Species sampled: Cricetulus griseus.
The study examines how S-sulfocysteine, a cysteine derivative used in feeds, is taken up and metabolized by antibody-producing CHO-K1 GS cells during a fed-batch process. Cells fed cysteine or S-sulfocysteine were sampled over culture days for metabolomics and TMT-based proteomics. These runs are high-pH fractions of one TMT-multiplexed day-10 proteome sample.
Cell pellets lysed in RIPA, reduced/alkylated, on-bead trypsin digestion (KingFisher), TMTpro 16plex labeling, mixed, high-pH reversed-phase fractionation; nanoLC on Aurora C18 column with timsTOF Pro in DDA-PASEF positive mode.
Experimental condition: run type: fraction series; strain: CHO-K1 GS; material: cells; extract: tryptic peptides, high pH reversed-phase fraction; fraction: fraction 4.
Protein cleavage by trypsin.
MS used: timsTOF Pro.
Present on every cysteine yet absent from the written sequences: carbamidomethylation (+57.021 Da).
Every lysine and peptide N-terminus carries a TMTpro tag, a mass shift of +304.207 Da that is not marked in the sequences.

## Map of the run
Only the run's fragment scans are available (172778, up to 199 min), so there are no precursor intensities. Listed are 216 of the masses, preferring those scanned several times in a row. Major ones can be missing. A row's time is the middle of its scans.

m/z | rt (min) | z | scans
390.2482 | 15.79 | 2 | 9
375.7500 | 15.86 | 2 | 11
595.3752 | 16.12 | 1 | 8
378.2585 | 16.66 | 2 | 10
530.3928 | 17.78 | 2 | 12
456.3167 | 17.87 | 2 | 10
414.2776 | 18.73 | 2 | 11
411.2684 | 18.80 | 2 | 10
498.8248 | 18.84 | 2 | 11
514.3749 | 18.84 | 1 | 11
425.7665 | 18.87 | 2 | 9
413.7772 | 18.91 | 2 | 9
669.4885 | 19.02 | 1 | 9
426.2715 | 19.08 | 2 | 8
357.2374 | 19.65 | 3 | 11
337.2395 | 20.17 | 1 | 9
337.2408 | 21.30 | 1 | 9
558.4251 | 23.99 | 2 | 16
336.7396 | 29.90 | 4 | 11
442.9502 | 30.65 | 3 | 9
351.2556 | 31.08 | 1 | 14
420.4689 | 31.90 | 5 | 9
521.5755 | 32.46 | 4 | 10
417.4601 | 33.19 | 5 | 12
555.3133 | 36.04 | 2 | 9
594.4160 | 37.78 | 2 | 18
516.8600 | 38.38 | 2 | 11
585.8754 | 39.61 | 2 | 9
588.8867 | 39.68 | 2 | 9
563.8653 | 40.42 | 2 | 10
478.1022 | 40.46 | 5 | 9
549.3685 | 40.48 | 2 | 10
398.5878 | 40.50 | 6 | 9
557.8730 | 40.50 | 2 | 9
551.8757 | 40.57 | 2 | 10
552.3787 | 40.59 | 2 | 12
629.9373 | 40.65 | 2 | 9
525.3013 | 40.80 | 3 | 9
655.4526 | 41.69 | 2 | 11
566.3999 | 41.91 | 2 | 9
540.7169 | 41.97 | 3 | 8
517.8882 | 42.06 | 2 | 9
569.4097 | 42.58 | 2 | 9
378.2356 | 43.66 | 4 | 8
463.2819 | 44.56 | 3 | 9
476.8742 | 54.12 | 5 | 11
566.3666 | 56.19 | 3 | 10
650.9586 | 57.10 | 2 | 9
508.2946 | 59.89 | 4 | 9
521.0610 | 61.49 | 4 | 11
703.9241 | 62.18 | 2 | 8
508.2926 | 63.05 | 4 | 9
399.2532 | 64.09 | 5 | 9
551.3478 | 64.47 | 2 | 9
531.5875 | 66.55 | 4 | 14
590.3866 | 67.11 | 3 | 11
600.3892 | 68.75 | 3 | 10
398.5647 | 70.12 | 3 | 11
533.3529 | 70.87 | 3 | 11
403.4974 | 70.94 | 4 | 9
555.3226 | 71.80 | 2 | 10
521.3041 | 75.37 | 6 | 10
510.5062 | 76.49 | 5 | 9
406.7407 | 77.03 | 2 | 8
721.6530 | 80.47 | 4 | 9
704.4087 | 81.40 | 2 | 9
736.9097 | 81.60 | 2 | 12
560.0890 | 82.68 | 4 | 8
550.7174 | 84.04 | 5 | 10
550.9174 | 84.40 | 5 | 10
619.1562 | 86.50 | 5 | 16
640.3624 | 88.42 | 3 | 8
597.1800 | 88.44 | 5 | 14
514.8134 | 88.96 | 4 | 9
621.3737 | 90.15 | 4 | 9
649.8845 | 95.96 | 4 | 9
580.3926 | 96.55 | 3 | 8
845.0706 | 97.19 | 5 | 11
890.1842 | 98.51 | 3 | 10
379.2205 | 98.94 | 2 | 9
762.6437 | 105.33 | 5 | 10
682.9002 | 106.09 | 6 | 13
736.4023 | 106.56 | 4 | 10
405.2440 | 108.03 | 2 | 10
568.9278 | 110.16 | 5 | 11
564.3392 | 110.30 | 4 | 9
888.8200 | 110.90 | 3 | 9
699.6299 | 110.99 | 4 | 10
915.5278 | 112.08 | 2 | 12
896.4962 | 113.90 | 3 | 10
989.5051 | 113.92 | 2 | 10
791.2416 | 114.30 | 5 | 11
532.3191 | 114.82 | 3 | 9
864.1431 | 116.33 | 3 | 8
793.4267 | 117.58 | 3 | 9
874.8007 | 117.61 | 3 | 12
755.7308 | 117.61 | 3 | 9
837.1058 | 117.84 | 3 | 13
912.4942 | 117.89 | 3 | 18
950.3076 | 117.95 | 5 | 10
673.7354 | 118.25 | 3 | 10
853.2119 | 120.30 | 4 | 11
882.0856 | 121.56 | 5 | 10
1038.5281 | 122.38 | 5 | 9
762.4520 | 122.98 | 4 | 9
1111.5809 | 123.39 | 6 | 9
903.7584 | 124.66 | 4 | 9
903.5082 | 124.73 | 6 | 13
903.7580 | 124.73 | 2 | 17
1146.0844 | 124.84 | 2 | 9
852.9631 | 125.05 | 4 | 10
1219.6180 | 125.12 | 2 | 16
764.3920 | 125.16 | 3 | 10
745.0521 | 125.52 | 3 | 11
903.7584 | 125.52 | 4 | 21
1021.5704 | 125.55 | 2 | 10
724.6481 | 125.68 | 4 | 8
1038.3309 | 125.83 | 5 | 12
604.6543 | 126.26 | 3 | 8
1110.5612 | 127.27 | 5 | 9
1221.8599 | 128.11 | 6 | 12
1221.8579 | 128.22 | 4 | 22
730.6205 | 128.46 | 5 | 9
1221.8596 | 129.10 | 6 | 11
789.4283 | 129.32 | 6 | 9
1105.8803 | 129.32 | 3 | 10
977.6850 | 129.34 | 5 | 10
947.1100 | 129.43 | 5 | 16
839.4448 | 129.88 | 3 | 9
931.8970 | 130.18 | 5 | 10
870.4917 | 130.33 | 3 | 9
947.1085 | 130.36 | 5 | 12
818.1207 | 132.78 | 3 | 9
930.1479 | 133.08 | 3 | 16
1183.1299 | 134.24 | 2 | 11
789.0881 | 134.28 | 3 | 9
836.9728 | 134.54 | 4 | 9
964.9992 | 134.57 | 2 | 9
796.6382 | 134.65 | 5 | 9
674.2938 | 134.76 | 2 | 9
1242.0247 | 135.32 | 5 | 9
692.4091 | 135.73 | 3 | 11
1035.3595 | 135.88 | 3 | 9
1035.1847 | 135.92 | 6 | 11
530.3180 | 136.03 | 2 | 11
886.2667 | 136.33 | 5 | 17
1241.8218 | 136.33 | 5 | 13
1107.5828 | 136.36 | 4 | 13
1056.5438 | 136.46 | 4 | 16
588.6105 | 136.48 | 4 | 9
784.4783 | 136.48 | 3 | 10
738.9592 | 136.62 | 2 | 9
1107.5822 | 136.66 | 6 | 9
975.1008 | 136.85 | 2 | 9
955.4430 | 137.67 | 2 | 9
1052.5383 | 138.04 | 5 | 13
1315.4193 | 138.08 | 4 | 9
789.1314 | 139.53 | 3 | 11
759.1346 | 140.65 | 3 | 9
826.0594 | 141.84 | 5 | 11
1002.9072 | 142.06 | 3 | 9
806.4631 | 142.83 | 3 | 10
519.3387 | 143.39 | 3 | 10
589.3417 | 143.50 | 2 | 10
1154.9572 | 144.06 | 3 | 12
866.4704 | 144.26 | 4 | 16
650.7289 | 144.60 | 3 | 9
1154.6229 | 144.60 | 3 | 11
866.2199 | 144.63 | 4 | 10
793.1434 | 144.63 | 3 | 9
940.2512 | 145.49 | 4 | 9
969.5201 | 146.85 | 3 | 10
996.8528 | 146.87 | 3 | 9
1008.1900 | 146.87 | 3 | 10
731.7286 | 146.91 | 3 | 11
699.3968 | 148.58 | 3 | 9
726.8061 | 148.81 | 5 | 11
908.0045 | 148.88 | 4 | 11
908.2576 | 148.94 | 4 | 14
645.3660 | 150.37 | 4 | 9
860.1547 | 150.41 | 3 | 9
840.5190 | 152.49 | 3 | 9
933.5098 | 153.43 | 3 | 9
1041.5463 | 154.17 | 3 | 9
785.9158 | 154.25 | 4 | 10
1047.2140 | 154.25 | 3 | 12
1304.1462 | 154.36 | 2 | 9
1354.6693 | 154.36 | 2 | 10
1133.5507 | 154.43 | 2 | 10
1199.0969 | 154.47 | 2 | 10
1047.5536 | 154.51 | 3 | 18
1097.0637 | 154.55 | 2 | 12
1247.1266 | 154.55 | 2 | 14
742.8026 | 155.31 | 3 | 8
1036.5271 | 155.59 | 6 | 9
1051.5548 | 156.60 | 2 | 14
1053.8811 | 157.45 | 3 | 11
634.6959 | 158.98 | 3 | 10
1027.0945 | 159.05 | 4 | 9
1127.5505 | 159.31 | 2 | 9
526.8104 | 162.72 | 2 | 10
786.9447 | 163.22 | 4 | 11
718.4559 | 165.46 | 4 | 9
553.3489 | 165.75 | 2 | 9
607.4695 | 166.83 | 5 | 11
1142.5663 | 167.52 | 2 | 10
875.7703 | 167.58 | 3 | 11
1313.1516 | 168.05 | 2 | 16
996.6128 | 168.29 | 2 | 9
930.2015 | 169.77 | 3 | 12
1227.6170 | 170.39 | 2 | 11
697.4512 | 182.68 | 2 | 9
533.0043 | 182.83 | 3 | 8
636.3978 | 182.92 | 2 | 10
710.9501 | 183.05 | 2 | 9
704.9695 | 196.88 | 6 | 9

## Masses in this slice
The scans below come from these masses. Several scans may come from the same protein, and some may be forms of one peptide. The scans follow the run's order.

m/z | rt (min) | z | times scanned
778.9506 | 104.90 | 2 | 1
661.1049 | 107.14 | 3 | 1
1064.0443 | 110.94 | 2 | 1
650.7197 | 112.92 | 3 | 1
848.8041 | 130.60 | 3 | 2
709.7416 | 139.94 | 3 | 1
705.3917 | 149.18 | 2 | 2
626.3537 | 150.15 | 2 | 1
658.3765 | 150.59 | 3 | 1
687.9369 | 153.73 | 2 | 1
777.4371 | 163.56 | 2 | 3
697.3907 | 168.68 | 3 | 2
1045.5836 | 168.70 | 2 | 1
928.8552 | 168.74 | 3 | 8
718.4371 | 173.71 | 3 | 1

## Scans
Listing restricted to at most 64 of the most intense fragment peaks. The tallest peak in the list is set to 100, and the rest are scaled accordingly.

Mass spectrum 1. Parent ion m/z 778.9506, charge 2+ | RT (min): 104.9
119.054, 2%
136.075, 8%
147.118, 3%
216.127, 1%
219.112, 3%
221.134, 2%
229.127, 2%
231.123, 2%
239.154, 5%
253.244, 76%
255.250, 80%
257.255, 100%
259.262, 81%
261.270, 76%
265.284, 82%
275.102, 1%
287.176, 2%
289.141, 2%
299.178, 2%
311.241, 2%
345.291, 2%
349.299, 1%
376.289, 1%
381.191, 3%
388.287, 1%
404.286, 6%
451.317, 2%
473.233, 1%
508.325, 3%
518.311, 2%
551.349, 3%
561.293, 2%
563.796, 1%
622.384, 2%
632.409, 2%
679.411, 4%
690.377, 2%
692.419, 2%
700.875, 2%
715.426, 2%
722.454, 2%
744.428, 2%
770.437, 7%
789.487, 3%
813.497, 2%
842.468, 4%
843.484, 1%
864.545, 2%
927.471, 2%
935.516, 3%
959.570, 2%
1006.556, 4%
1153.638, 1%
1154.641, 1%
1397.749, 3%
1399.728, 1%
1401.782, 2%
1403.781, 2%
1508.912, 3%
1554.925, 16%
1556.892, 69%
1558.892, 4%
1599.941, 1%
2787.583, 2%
Sequence: VFAGYYTK 0.90
Source protein: Procollagen-lysine,2-oxoglutarate 5-dioxygenase 2 (Plod2, A0A8C2N5H0)
Peak labels: 136.075 -> imm. Y; 376.289 -> a1; 404.286 -> b1; 451.317 -> y1; 551.349 -> b2; 622.384 -> b3; 679.411 -> b4; 715.426 -> y3; 770.437 -> prec-NH3^2+; 842.468 -> b5; 935.516 -> y5; 1006.556 -> y6; 1153.638 -> y7; 1154.641 -> y7 13C; 1556.892 -> prec

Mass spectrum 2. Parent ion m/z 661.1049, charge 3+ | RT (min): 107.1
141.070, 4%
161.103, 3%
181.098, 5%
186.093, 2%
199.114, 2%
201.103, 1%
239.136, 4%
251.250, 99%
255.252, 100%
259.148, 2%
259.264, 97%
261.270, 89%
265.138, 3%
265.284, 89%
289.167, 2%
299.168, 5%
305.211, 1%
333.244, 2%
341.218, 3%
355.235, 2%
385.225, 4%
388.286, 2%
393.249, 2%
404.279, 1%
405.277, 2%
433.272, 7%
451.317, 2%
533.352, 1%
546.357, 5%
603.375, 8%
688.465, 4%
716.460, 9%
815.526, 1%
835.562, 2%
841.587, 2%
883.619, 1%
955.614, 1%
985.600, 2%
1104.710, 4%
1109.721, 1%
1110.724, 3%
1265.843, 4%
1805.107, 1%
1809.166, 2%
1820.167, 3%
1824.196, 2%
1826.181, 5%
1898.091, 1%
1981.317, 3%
Sequence: QLGLPTALKK 0.90
Source protein: Ribosome assembly factor mrt4 (Mrto4, A0A8C2QDM1)
Peak labels: 305.211 -> whole tag; 405.277 -> a1; 433.272 -> b1; 451.317 -> y1; 546.357 -> b2; 603.375 -> b3; 688.465 -> a4; 716.460 -> b4; 883.619 -> y2; 985.600 -> b7; 1265.843 -> y6

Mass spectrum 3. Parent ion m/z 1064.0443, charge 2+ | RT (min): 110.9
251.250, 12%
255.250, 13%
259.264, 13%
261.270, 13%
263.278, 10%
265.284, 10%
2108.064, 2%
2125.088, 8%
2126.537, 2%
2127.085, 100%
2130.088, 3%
Sequence: VFFTCNACGESVK 0.60; or something unlisted 0.40
Source protein: Cell growth-regulating nucleolar protein (Lyar, G3GWE6), if the peptide is right
Peak labels: 2127.085 -> prec

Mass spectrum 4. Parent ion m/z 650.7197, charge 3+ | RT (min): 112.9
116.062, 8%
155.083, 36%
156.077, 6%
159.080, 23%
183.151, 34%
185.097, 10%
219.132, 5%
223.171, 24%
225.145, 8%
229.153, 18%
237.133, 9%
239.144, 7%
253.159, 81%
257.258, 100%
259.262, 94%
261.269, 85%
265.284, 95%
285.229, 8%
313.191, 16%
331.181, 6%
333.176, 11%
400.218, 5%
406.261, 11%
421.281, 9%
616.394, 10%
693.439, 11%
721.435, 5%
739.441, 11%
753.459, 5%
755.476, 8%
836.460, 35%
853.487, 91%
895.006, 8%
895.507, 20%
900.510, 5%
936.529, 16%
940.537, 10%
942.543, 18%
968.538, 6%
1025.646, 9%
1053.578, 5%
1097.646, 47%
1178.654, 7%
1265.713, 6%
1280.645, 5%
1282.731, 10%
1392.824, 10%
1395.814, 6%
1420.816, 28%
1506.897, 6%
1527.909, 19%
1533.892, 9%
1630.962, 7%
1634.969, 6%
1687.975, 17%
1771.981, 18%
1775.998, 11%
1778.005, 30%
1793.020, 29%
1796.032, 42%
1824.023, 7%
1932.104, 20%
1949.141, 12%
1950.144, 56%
Sequence: TPLRPLDPSRLPGIN 0.75; or something unlisted 0.25
Source protein: Eukaryotic translation initiation factor 4, gamma 1 (Eif4g1, A0A8C2QPL5), if the peptide is right
Peak labels: 400.218 -> y4; 406.261 -> b1; 616.394 -> b3; 755.476 -> b4-NH3; 836.460 -> y8-NH3; 853.487 -> y8; 1097.646 -> b7; 1178.654 -> y11; 1420.816 -> b10-NH3; 1533.892 -> b11-NH3; 1630.962 -> b12-NH3; 1687.975 -> b13-NH3; 1950.144 -> prec

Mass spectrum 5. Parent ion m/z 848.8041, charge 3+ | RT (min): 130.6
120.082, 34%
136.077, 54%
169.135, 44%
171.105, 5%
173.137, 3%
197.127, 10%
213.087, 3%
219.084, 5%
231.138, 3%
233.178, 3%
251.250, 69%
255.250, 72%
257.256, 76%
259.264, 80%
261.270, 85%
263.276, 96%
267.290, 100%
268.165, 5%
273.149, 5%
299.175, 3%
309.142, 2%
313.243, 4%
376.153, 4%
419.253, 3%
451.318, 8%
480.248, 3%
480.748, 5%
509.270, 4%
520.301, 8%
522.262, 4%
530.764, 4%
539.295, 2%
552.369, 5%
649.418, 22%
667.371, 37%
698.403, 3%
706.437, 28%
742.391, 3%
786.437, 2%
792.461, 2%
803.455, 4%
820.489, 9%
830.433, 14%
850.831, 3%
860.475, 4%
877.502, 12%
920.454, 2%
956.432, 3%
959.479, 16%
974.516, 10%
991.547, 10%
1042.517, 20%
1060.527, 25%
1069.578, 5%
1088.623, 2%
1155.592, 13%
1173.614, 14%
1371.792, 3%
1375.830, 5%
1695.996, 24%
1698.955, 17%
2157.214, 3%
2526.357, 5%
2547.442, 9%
Sequence: NTFYETLPVAINGNGPTK 0.99
Source protein: Procollagen-lysine,2-oxoglutarate 5-dioxygenase 2 (Plod2, A0A8C2N5H0)
Peak labels: 120.082 -> imm. F; 136.077 -> imm. Y; 268.165 -> PVA internal; 419.253 -> b1; 451.318 -> y1; 520.301 -> b2; 552.369 -> y2; 649.418 -> y3; 667.371 -> b3; 706.437 -> y4; 803.455 -> y5-NH3; 820.489 -> y5; 830.433 -> b4; 860.475 -> y6-NH3; 877.502 -> y6; 959.479 -> b5; 974.516 -> y7-NH3; 991.547 -> y7; 1042.517 -> b6-H2O; 1060.527 -> b6; 1155.592 -> b7-H2O; 1173.614 -> b7; 1371.792 -> y11

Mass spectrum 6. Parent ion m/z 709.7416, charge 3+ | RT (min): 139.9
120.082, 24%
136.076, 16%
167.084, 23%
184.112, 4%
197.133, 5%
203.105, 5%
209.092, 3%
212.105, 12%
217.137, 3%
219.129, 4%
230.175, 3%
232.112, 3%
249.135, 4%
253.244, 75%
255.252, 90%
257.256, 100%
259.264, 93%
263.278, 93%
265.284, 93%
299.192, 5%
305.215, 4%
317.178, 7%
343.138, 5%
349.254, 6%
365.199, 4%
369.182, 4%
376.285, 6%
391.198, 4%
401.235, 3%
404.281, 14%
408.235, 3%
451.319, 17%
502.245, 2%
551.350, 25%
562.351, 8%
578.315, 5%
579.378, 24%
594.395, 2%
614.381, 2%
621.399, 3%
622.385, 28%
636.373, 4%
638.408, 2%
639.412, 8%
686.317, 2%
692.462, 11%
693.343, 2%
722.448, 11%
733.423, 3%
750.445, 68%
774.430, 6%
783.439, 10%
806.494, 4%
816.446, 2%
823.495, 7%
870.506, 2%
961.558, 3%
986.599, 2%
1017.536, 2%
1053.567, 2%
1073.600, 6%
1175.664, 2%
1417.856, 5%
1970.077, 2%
Sequence: VFAQPNLTEMIQK 0.99
Source protein: Sphingomyelin phosphodiesterase 4 (Smpd4, A0A8C2QLT4)
Peak labels: 120.082 -> imm. F; 305.215 -> whole tag; 376.285 -> a1; 404.281 -> b1; 451.319 -> y1; 551.350 -> b2; 562.351 -> y2-NH3; 579.378 -> y2; 594.395 -> a3; 622.385 -> b3; 686.317 -> PNLTEM internal; 692.462 -> y3; 722.448 -> a4; 733.423 -> b4-NH3; 750.445 -> b4; 823.495 -> y4; 1175.664 -> b8

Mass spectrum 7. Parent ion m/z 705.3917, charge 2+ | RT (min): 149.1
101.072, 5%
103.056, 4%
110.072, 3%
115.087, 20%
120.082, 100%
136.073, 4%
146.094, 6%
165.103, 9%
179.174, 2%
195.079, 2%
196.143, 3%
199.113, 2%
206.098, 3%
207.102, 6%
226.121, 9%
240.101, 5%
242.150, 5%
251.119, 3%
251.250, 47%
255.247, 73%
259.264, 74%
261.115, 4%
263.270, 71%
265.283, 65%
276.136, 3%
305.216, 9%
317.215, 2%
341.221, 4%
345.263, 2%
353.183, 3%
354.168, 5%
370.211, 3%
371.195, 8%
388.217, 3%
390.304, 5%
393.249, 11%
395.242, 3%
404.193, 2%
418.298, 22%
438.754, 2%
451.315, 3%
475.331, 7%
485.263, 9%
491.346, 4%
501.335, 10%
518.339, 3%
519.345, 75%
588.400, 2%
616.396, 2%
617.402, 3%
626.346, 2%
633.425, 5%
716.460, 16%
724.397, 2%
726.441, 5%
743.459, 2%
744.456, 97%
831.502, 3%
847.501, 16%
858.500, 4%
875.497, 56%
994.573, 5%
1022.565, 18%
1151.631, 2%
Sequence: LTPQMFQQL 0.98
Source protein: Eukaryotic translation initiation factor 4, gamma 1 (Eif4g1, A0A8C2QPL5)
Peak labels: 101.072 -> imm. Q; 120.082 -> imm. F; 242.150 -> y2-H2O; 276.136 -> FQ internal; 305.216 -> whole tag; 371.195 -> y3-NH3; 388.217 -> y3; 390.304 -> a1; 404.193 -> FQQ internal; 418.298 -> b1; 491.346 -> a2; 501.335 -> b2-H2O; 519.345 -> b2; 588.400 -> a3; 616.396 -> b3; 716.460 -> a4; 726.441 -> b4-H2O; 744.456 -> b4; 847.501 -> a5; 875.497 -> b5; 994.573 -> a6; 1022.565 -> b6

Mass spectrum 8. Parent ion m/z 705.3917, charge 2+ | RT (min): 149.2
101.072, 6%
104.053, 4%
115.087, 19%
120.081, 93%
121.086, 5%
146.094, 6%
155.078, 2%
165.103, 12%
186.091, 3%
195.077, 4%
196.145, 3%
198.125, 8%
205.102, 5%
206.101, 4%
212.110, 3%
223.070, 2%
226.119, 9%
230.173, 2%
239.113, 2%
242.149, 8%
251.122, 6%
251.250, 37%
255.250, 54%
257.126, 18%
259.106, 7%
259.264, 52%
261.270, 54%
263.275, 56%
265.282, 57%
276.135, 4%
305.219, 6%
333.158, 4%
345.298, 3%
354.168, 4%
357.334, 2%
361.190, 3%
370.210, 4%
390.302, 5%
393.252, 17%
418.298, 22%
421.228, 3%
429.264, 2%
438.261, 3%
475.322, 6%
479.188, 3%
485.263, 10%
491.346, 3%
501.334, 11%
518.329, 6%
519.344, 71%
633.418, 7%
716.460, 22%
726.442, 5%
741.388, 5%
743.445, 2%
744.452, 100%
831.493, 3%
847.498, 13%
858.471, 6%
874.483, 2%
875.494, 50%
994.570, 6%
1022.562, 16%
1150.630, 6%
The same precursor as scan 7 and at about the same time. The peaks in common include scan 7's b1, b2, b4, b5 and b6.
Sequence: LTPQMFQQL 0.98
Source protein: Eukaryotic translation initiation factor 4, gamma 1 (Eif4g1, A0A8C2QPL5)
Peak labels: 101.072 -> imm. Q; 104.053 -> imm. M; 120.081 -> imm. F; 121.086 -> imm. F 13C; 198.125 -> PQ-CO internal; 226.119 -> PQ internal; 242.149 -> y2-H2O; 276.135 -> FQ internal; 370.210 -> y3-H2O; 390.302 -> a1; 418.298 -> b1; 491.346 -> a2; 501.334 -> b2-H2O; 519.344 -> b2; 716.460 -> a4; 726.442 -> b4-H2O; 744.452 -> b4; 847.498 -> a5; 858.471 -> b5-NH3; 875.494 -> b5; 994.570 -> a6; 1022.562 -> b6; 1150.630 -> b7

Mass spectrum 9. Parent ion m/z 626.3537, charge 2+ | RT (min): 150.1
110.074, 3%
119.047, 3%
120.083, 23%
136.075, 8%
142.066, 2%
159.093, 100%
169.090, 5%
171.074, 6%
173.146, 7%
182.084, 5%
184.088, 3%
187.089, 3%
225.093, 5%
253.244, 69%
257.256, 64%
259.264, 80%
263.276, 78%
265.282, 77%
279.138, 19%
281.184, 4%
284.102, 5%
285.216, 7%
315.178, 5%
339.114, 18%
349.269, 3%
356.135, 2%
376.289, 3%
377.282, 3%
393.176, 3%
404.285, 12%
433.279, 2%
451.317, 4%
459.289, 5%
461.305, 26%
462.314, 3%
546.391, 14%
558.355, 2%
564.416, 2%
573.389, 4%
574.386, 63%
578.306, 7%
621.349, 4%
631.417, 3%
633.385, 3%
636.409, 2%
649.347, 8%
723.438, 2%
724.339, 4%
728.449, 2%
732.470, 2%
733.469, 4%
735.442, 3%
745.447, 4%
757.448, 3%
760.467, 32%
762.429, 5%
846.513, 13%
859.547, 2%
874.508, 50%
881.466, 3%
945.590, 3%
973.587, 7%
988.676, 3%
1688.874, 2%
Sequence: VGIWNVPY 0.99
Source protein: Procollagen-lysine,2-oxoglutarate 5-dioxygenase 2 (Plod2, A0A8C2N5H0)
Peak labels: 136.075 -> imm. Y; 159.093 -> imm. W; 182.084 -> y1; 279.138 -> y2; 376.289 -> a1; 404.285 -> b1; 461.305 -> b2; 546.391 -> a3; 574.386 -> b3; 732.470 -> a4; 760.467 -> b4; 846.513 -> a5; 874.508 -> b5; 945.590 -> a6; 973.587 -> b6

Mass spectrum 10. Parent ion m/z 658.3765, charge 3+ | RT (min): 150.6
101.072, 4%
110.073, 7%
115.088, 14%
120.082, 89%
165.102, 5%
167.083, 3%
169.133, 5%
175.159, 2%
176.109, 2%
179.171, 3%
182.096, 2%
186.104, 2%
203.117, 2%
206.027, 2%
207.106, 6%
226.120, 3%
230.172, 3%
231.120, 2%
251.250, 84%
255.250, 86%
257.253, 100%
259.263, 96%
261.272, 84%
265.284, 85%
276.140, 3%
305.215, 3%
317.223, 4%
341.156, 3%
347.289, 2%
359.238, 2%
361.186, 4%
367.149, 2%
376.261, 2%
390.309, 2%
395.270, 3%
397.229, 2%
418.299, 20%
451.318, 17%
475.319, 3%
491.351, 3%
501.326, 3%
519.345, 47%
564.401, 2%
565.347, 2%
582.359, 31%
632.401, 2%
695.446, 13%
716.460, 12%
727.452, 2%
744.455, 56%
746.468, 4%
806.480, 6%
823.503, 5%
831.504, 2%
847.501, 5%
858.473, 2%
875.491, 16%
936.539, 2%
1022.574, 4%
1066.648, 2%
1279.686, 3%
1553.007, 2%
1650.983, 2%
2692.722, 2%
Compared with scan 7, this peptide measures about 563.34 Da heavier. Shared peaks include that scan's b1, b2, b4, b5 and b6.
Sequence: LTPQMFQQLMK 0.99
Source protein: Eukaryotic translation initiation factor 4, gamma 1 (Eif4g1, A0A8C2QPL5)
Peak labels: 101.072 -> imm. Q; 120.082 -> imm. F; 305.215 -> whole tag; 390.309 -> a1; 418.299 -> b1; 451.318 -> y1; 491.351 -> a2; 519.345 -> b2; 582.359 -> y2; 695.446 -> y3; 716.460 -> a4; 744.455 -> b4; 806.480 -> y4-NH3; 823.503 -> y4; 847.501 -> a5; 858.473 -> b5-NH3; 875.491 -> b5; 1022.574 -> b6

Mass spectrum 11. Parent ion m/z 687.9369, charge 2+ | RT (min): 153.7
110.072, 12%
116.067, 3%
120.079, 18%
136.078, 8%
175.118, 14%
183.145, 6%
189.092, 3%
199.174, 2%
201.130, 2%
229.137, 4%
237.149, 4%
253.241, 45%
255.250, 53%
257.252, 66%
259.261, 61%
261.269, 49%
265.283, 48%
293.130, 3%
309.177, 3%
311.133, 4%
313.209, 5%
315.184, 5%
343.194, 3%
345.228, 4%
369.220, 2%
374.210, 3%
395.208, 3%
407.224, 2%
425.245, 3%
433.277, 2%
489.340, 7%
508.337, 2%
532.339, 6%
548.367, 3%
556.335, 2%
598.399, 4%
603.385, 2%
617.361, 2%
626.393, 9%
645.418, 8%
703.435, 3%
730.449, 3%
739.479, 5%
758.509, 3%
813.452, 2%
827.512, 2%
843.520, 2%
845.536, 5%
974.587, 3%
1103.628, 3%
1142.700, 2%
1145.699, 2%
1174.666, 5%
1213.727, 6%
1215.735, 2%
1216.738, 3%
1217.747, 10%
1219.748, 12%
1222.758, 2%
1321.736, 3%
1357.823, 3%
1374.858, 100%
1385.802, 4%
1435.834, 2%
Sequence: AGVLLSEILR 0.90
Source protein: a variant or close relative of Eukaryotic translation initiation factor 4, gamma 1 (Eif4g1, A0A8C2QPL5)
Peak labels: 175.118 -> y1; 433.277 -> b2; 532.339 -> b3; 617.361 -> y5; 645.418 -> b4; 730.449 -> y6; 758.509 -> b5; 843.520 -> y7; 845.536 -> b6; 974.587 -> b7; 1374.858 -> prec

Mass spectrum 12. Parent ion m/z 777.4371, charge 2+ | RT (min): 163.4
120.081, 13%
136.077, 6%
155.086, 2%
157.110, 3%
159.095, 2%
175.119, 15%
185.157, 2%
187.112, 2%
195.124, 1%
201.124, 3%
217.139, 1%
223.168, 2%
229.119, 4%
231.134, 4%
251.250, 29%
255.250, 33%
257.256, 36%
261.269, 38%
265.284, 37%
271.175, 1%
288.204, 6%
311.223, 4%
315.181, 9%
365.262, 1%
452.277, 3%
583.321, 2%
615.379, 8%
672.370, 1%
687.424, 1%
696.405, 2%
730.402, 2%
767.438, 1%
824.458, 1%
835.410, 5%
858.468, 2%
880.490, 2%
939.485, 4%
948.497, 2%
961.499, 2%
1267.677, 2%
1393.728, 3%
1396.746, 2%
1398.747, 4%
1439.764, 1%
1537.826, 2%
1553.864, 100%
Sequence: FMLQDVLDLR 0.70; or FMLQDVIDLR 0.20
Mass alone cannot separate the I and L versions.
Source protein: Eukaryotic translation initiation factor 4, gamma 1 (Eif4g1, A0A8C2QPL5)
Peak labels for the leading candidate: 120.081 -> imm. F; 175.119 -> y1; 271.175 -> y2-NH3; 288.204 -> y2; 452.277 -> b1; 583.321 -> b2; 615.379 -> y5; 696.405 -> b3; 730.402 -> y6; 824.458 -> b4; 858.468 -> y7; 939.485 -> b5; 1553.864 -> prec

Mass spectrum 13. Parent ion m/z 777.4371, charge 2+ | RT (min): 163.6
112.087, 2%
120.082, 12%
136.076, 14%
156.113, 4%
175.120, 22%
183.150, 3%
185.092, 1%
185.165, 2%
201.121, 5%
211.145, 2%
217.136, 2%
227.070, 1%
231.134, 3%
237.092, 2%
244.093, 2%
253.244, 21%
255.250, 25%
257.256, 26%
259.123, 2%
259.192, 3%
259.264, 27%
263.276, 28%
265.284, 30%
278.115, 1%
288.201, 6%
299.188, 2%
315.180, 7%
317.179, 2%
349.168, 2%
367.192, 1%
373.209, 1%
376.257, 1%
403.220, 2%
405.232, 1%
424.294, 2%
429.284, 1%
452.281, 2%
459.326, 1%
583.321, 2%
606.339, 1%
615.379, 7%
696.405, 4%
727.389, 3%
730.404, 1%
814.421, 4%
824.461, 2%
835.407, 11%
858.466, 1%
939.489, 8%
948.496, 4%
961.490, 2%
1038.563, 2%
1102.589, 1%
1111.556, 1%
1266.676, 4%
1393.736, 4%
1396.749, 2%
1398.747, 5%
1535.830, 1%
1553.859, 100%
Sequence: FMLQDVLDLR 0.75; or FMLQDVIDLR 0.25
Mass alone cannot separate the I and L versions.
Source protein: Eukaryotic translation initiation factor 4, gamma 1 (Eif4g1, A0A8C2QPL5)
Peak labels for the leading candidate: 112.087 -> imm. R-NH3; 120.082 -> imm. F; 175.120 -> y1; 288.201 -> y2; 299.188 -> y5-H2O^2+; 452.281 -> b1; 583.321 -> b2; 615.379 -> y5; 696.405 -> b3; 730.404 -> y6; 824.461 -> b4; 858.466 -> y7; 939.489 -> b5; 1038.563 -> b6; 1102.589 -> y9; 1266.676 -> b8; 1553.859 -> prec
Further peaks fit a co-eluting peptide: ATENDIYNFFSPLNPMR (3+, m/z 778.39): 606.339 -> b3; 727.389 -> y6; 814.421 -> y7; 835.407 -> b5; 948.496 -> b6; 961.490 -> y8; 1111.556 -> b7

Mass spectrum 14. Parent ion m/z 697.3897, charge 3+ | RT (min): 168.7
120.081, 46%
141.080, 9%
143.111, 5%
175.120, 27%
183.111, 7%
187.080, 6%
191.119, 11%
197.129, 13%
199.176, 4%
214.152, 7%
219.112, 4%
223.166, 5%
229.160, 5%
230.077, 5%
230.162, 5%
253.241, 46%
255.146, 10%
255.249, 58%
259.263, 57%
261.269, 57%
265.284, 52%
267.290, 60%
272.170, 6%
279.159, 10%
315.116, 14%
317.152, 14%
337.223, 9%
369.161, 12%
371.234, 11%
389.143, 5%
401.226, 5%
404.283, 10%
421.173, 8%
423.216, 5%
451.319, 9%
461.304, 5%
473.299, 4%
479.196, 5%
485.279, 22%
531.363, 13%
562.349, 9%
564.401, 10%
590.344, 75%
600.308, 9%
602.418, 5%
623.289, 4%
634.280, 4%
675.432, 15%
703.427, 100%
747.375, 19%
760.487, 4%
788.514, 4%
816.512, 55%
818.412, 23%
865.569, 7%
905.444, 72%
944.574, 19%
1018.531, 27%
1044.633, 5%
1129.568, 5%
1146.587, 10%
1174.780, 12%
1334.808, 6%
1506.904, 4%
Sequence: VGELLQQISAFDNVPR 0.99
Source protein: Cell growth-regulating nucleolar protein (Lyar, G3GWE6)
Peak labels: 120.081 -> imm. F; 175.120 -> y1; 191.119 -> AF-CO internal; 197.129 -> VP internal; 219.112 -> AF internal; 230.077 -> DN internal; 255.146 -> y2-NH3; 272.170 -> y2; 371.234 -> y3; 404.283 -> b1; 421.173 -> SAFD internal; 461.304 -> b2; 485.279 -> y4; 562.349 -> a3; 590.344 -> b3; 600.308 -> y5; 675.432 -> a4; 703.427 -> b4; 747.375 -> y6; 788.514 -> a5; 816.512 -> b5; 818.412 -> y7; 905.444 -> y8; 944.574 -> b6; 1018.531 -> y9; 1129.568 -> y10-NH3; 1146.587 -> y10

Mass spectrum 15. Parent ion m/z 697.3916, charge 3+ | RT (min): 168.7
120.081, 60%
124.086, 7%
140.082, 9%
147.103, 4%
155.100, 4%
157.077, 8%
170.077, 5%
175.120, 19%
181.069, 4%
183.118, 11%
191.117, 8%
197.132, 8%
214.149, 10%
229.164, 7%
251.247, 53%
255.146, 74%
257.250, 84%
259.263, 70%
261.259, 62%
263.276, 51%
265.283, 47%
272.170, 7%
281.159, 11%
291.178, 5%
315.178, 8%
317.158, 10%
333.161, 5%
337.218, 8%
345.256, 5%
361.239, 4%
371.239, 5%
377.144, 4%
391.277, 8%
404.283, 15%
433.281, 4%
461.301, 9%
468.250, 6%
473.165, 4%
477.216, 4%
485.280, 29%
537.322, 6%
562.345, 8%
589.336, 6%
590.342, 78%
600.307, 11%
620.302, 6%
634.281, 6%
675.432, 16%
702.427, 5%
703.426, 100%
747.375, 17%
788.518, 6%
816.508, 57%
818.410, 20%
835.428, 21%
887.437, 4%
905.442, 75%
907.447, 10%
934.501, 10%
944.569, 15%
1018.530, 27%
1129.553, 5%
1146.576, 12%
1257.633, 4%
Same precursor as scan 14 and at about the same time. The peaks in common include scan 14's y3, y4, y5, y6, y7, y8, y9 and y10.
Sequence: VGELLQQISAFDNVPR 0.99
Source protein: Cell growth-regulating nucleolar protein (Lyar, G3GWE6)
Peak labels: 120.081 -> imm. F; 175.120 -> y1; 255.146 -> y2-NH3; 272.170 -> y2; 371.239 -> y3; 377.144 -> FDN internal; 404.283 -> b1; 461.301 -> b2; 468.250 -> y4-NH3; 485.280 -> y4; 562.345 -> a3; 590.342 -> b3; 600.307 -> y5; 675.432 -> a4; 703.426 -> b4; 747.375 -> y6; 788.518 -> a5; 816.508 -> b5; 818.410 -> y7; 835.428 -> y15-NH3^2+; 887.437 -> y8-H2O; 905.442 -> y8; 944.569 -> b6; 1018.530 -> y9; 1129.553 -> y10-NH3; 1146.576 -> y10

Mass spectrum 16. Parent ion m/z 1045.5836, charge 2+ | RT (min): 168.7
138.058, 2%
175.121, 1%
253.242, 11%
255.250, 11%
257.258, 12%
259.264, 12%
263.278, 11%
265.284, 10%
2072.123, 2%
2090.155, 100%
Sequence: VGELLQQISAFDNVPR 0.60; or something unlisted 0.40
Source protein: Cell growth-regulating nucleolar protein (Lyar, G3GWE6), if the peptide is right
Peak labels: 175.121 -> y1; 2090.155 -> prec

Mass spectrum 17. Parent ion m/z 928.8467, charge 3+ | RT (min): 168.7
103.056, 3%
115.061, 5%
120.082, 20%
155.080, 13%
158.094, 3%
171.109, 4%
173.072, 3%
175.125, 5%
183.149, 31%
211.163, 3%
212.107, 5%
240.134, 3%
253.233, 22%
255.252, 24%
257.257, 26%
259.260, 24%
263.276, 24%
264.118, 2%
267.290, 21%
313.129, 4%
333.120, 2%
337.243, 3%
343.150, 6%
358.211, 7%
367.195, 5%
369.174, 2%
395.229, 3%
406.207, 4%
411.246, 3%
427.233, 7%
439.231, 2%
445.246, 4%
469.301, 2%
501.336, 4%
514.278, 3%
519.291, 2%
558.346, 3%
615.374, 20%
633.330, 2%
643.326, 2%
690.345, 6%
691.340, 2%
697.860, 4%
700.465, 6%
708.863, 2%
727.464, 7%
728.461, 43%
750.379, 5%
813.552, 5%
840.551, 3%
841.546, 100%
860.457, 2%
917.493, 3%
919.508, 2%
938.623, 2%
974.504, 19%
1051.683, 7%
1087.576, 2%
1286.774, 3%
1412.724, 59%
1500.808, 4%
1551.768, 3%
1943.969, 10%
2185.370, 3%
Sequence: PVGGLLPLFSSPGGGGLGGGLGGGLSGSR 0.99
Source protein: alpha-1,2-Mannosidase (Man1a1, A0A9J7FI07)
Peak labels: 120.082 -> imm. F; 155.080 -> PG internal; 158.094 -> y1-NH3; 358.211 -> PLF internal; 406.207 -> y4; 439.231 -> PGGGGL internal; 445.246 -> PLFS internal; 501.336 -> b2; 519.291 -> y5; 558.346 -> b3; 615.374 -> b4; 633.330 -> y7; 690.345 -> y8; 697.860 -> y18-H2O^2+; 700.465 -> a5; 728.461 -> b5; 750.379 -> y19^2+; 813.552 -> a6; 841.546 -> b6; 860.457 -> y10; 917.493 -> y11; 974.504 -> y12; 1051.683 -> b8; 1087.576 -> y13; 1412.724 -> y18; 1943.969 -> y23

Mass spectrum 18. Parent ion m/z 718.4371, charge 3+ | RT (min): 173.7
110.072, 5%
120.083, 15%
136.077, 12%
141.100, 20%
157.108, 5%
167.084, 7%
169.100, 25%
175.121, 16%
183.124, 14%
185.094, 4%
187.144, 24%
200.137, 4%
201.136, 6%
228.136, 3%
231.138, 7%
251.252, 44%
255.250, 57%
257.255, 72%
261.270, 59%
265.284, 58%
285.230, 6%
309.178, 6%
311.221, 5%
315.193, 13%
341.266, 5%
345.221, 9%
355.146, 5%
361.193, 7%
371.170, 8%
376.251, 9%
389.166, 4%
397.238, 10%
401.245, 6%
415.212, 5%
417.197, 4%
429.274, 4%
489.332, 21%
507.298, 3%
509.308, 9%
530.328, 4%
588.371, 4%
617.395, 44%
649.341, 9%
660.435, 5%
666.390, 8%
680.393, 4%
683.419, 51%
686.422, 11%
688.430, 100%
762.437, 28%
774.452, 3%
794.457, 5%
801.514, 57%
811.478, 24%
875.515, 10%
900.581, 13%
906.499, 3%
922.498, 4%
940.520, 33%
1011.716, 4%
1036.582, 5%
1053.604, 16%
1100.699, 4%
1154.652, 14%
Sequence: ALQALVVTLEQPANLLR 0.99
Source protein: Eukaryotic translation initiation factor 4, gamma 1 (Eif4g1, A0A8C2QPL5)
Peak labels: 157.108 -> y1-H2O; 175.121 -> y1; 200.137 -> NL-CO internal; 228.136 -> NL internal; 376.251 -> b1; 489.332 -> b2; 509.308 -> PANLL internal; 617.395 -> b3; 660.435 -> a4; 666.390 -> y6-NH3; 683.419 -> y6; 688.430 -> b4; 794.457 -> y7-NH3; 801.514 -> b5; 811.478 -> y7; 900.581 -> b6; 940.520 -> y8; 1036.582 -> y9-NH3; 1053.604 -> y9; 1100.699 -> b8; 1154.652 -> y10

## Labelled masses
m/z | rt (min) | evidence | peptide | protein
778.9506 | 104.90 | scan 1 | VFAGYYTK | Plod2
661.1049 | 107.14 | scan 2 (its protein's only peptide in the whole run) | QLGLPTALKK | Mrto4 (rests on one peptide)
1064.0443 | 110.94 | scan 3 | VFFTCNACGESVK (uncertain) | Lyar, if the peptide is right
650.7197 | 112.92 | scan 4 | TPLRPLDPSRLPGIN (uncertain) | Eif4g1, if the peptide is right
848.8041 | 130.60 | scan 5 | NTFYETLPVAINGNGPTK | Plod2
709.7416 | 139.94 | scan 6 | VFAQPNLTEMIQK | Smpd4
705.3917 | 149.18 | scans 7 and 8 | LTPQMFQQL | Eif4g1
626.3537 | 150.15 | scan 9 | VGIWNVPY | Plod2
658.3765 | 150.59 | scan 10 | LTPQMFQQLMK | Eif4g1
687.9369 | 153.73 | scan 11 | AGVLLSEILR | a variant or close relative of Eif4g1
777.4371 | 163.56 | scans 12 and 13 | FMLQDVLDLR (I or L uncertain) | Eif4g1
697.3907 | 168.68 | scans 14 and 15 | VGELLQQISAFDNVPR | Lyar
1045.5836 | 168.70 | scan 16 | VGELLQQISAFDNVPR (uncertain) | Lyar, if the peptide is right
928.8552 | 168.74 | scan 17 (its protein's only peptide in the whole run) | PVGGLLPLFSSPGGGGLGGGLGGGLSGSR | Man1a1 (rests on one peptide)
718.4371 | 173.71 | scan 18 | ALQALVVTLEQPANLLR | Eif4g1

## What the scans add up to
- Scans 1, 5 and 9: 3 peptides of Procollagen-lysine,2-oxoglutarate 5-dioxygenase 2 (Plod2, A0A8C2N5H0). These scans cover residues 247-264, 458-465 and 663-670 of its 763 residues.
- Scans 7, 8, 10, 11, 12, 13 and 18: 5 peptides of Eukaryotic translation initiation factor 4, gamma 1 (Eif4g1, A0A8C2QPL5) or of its close relatives. Scan 4 may belong here too.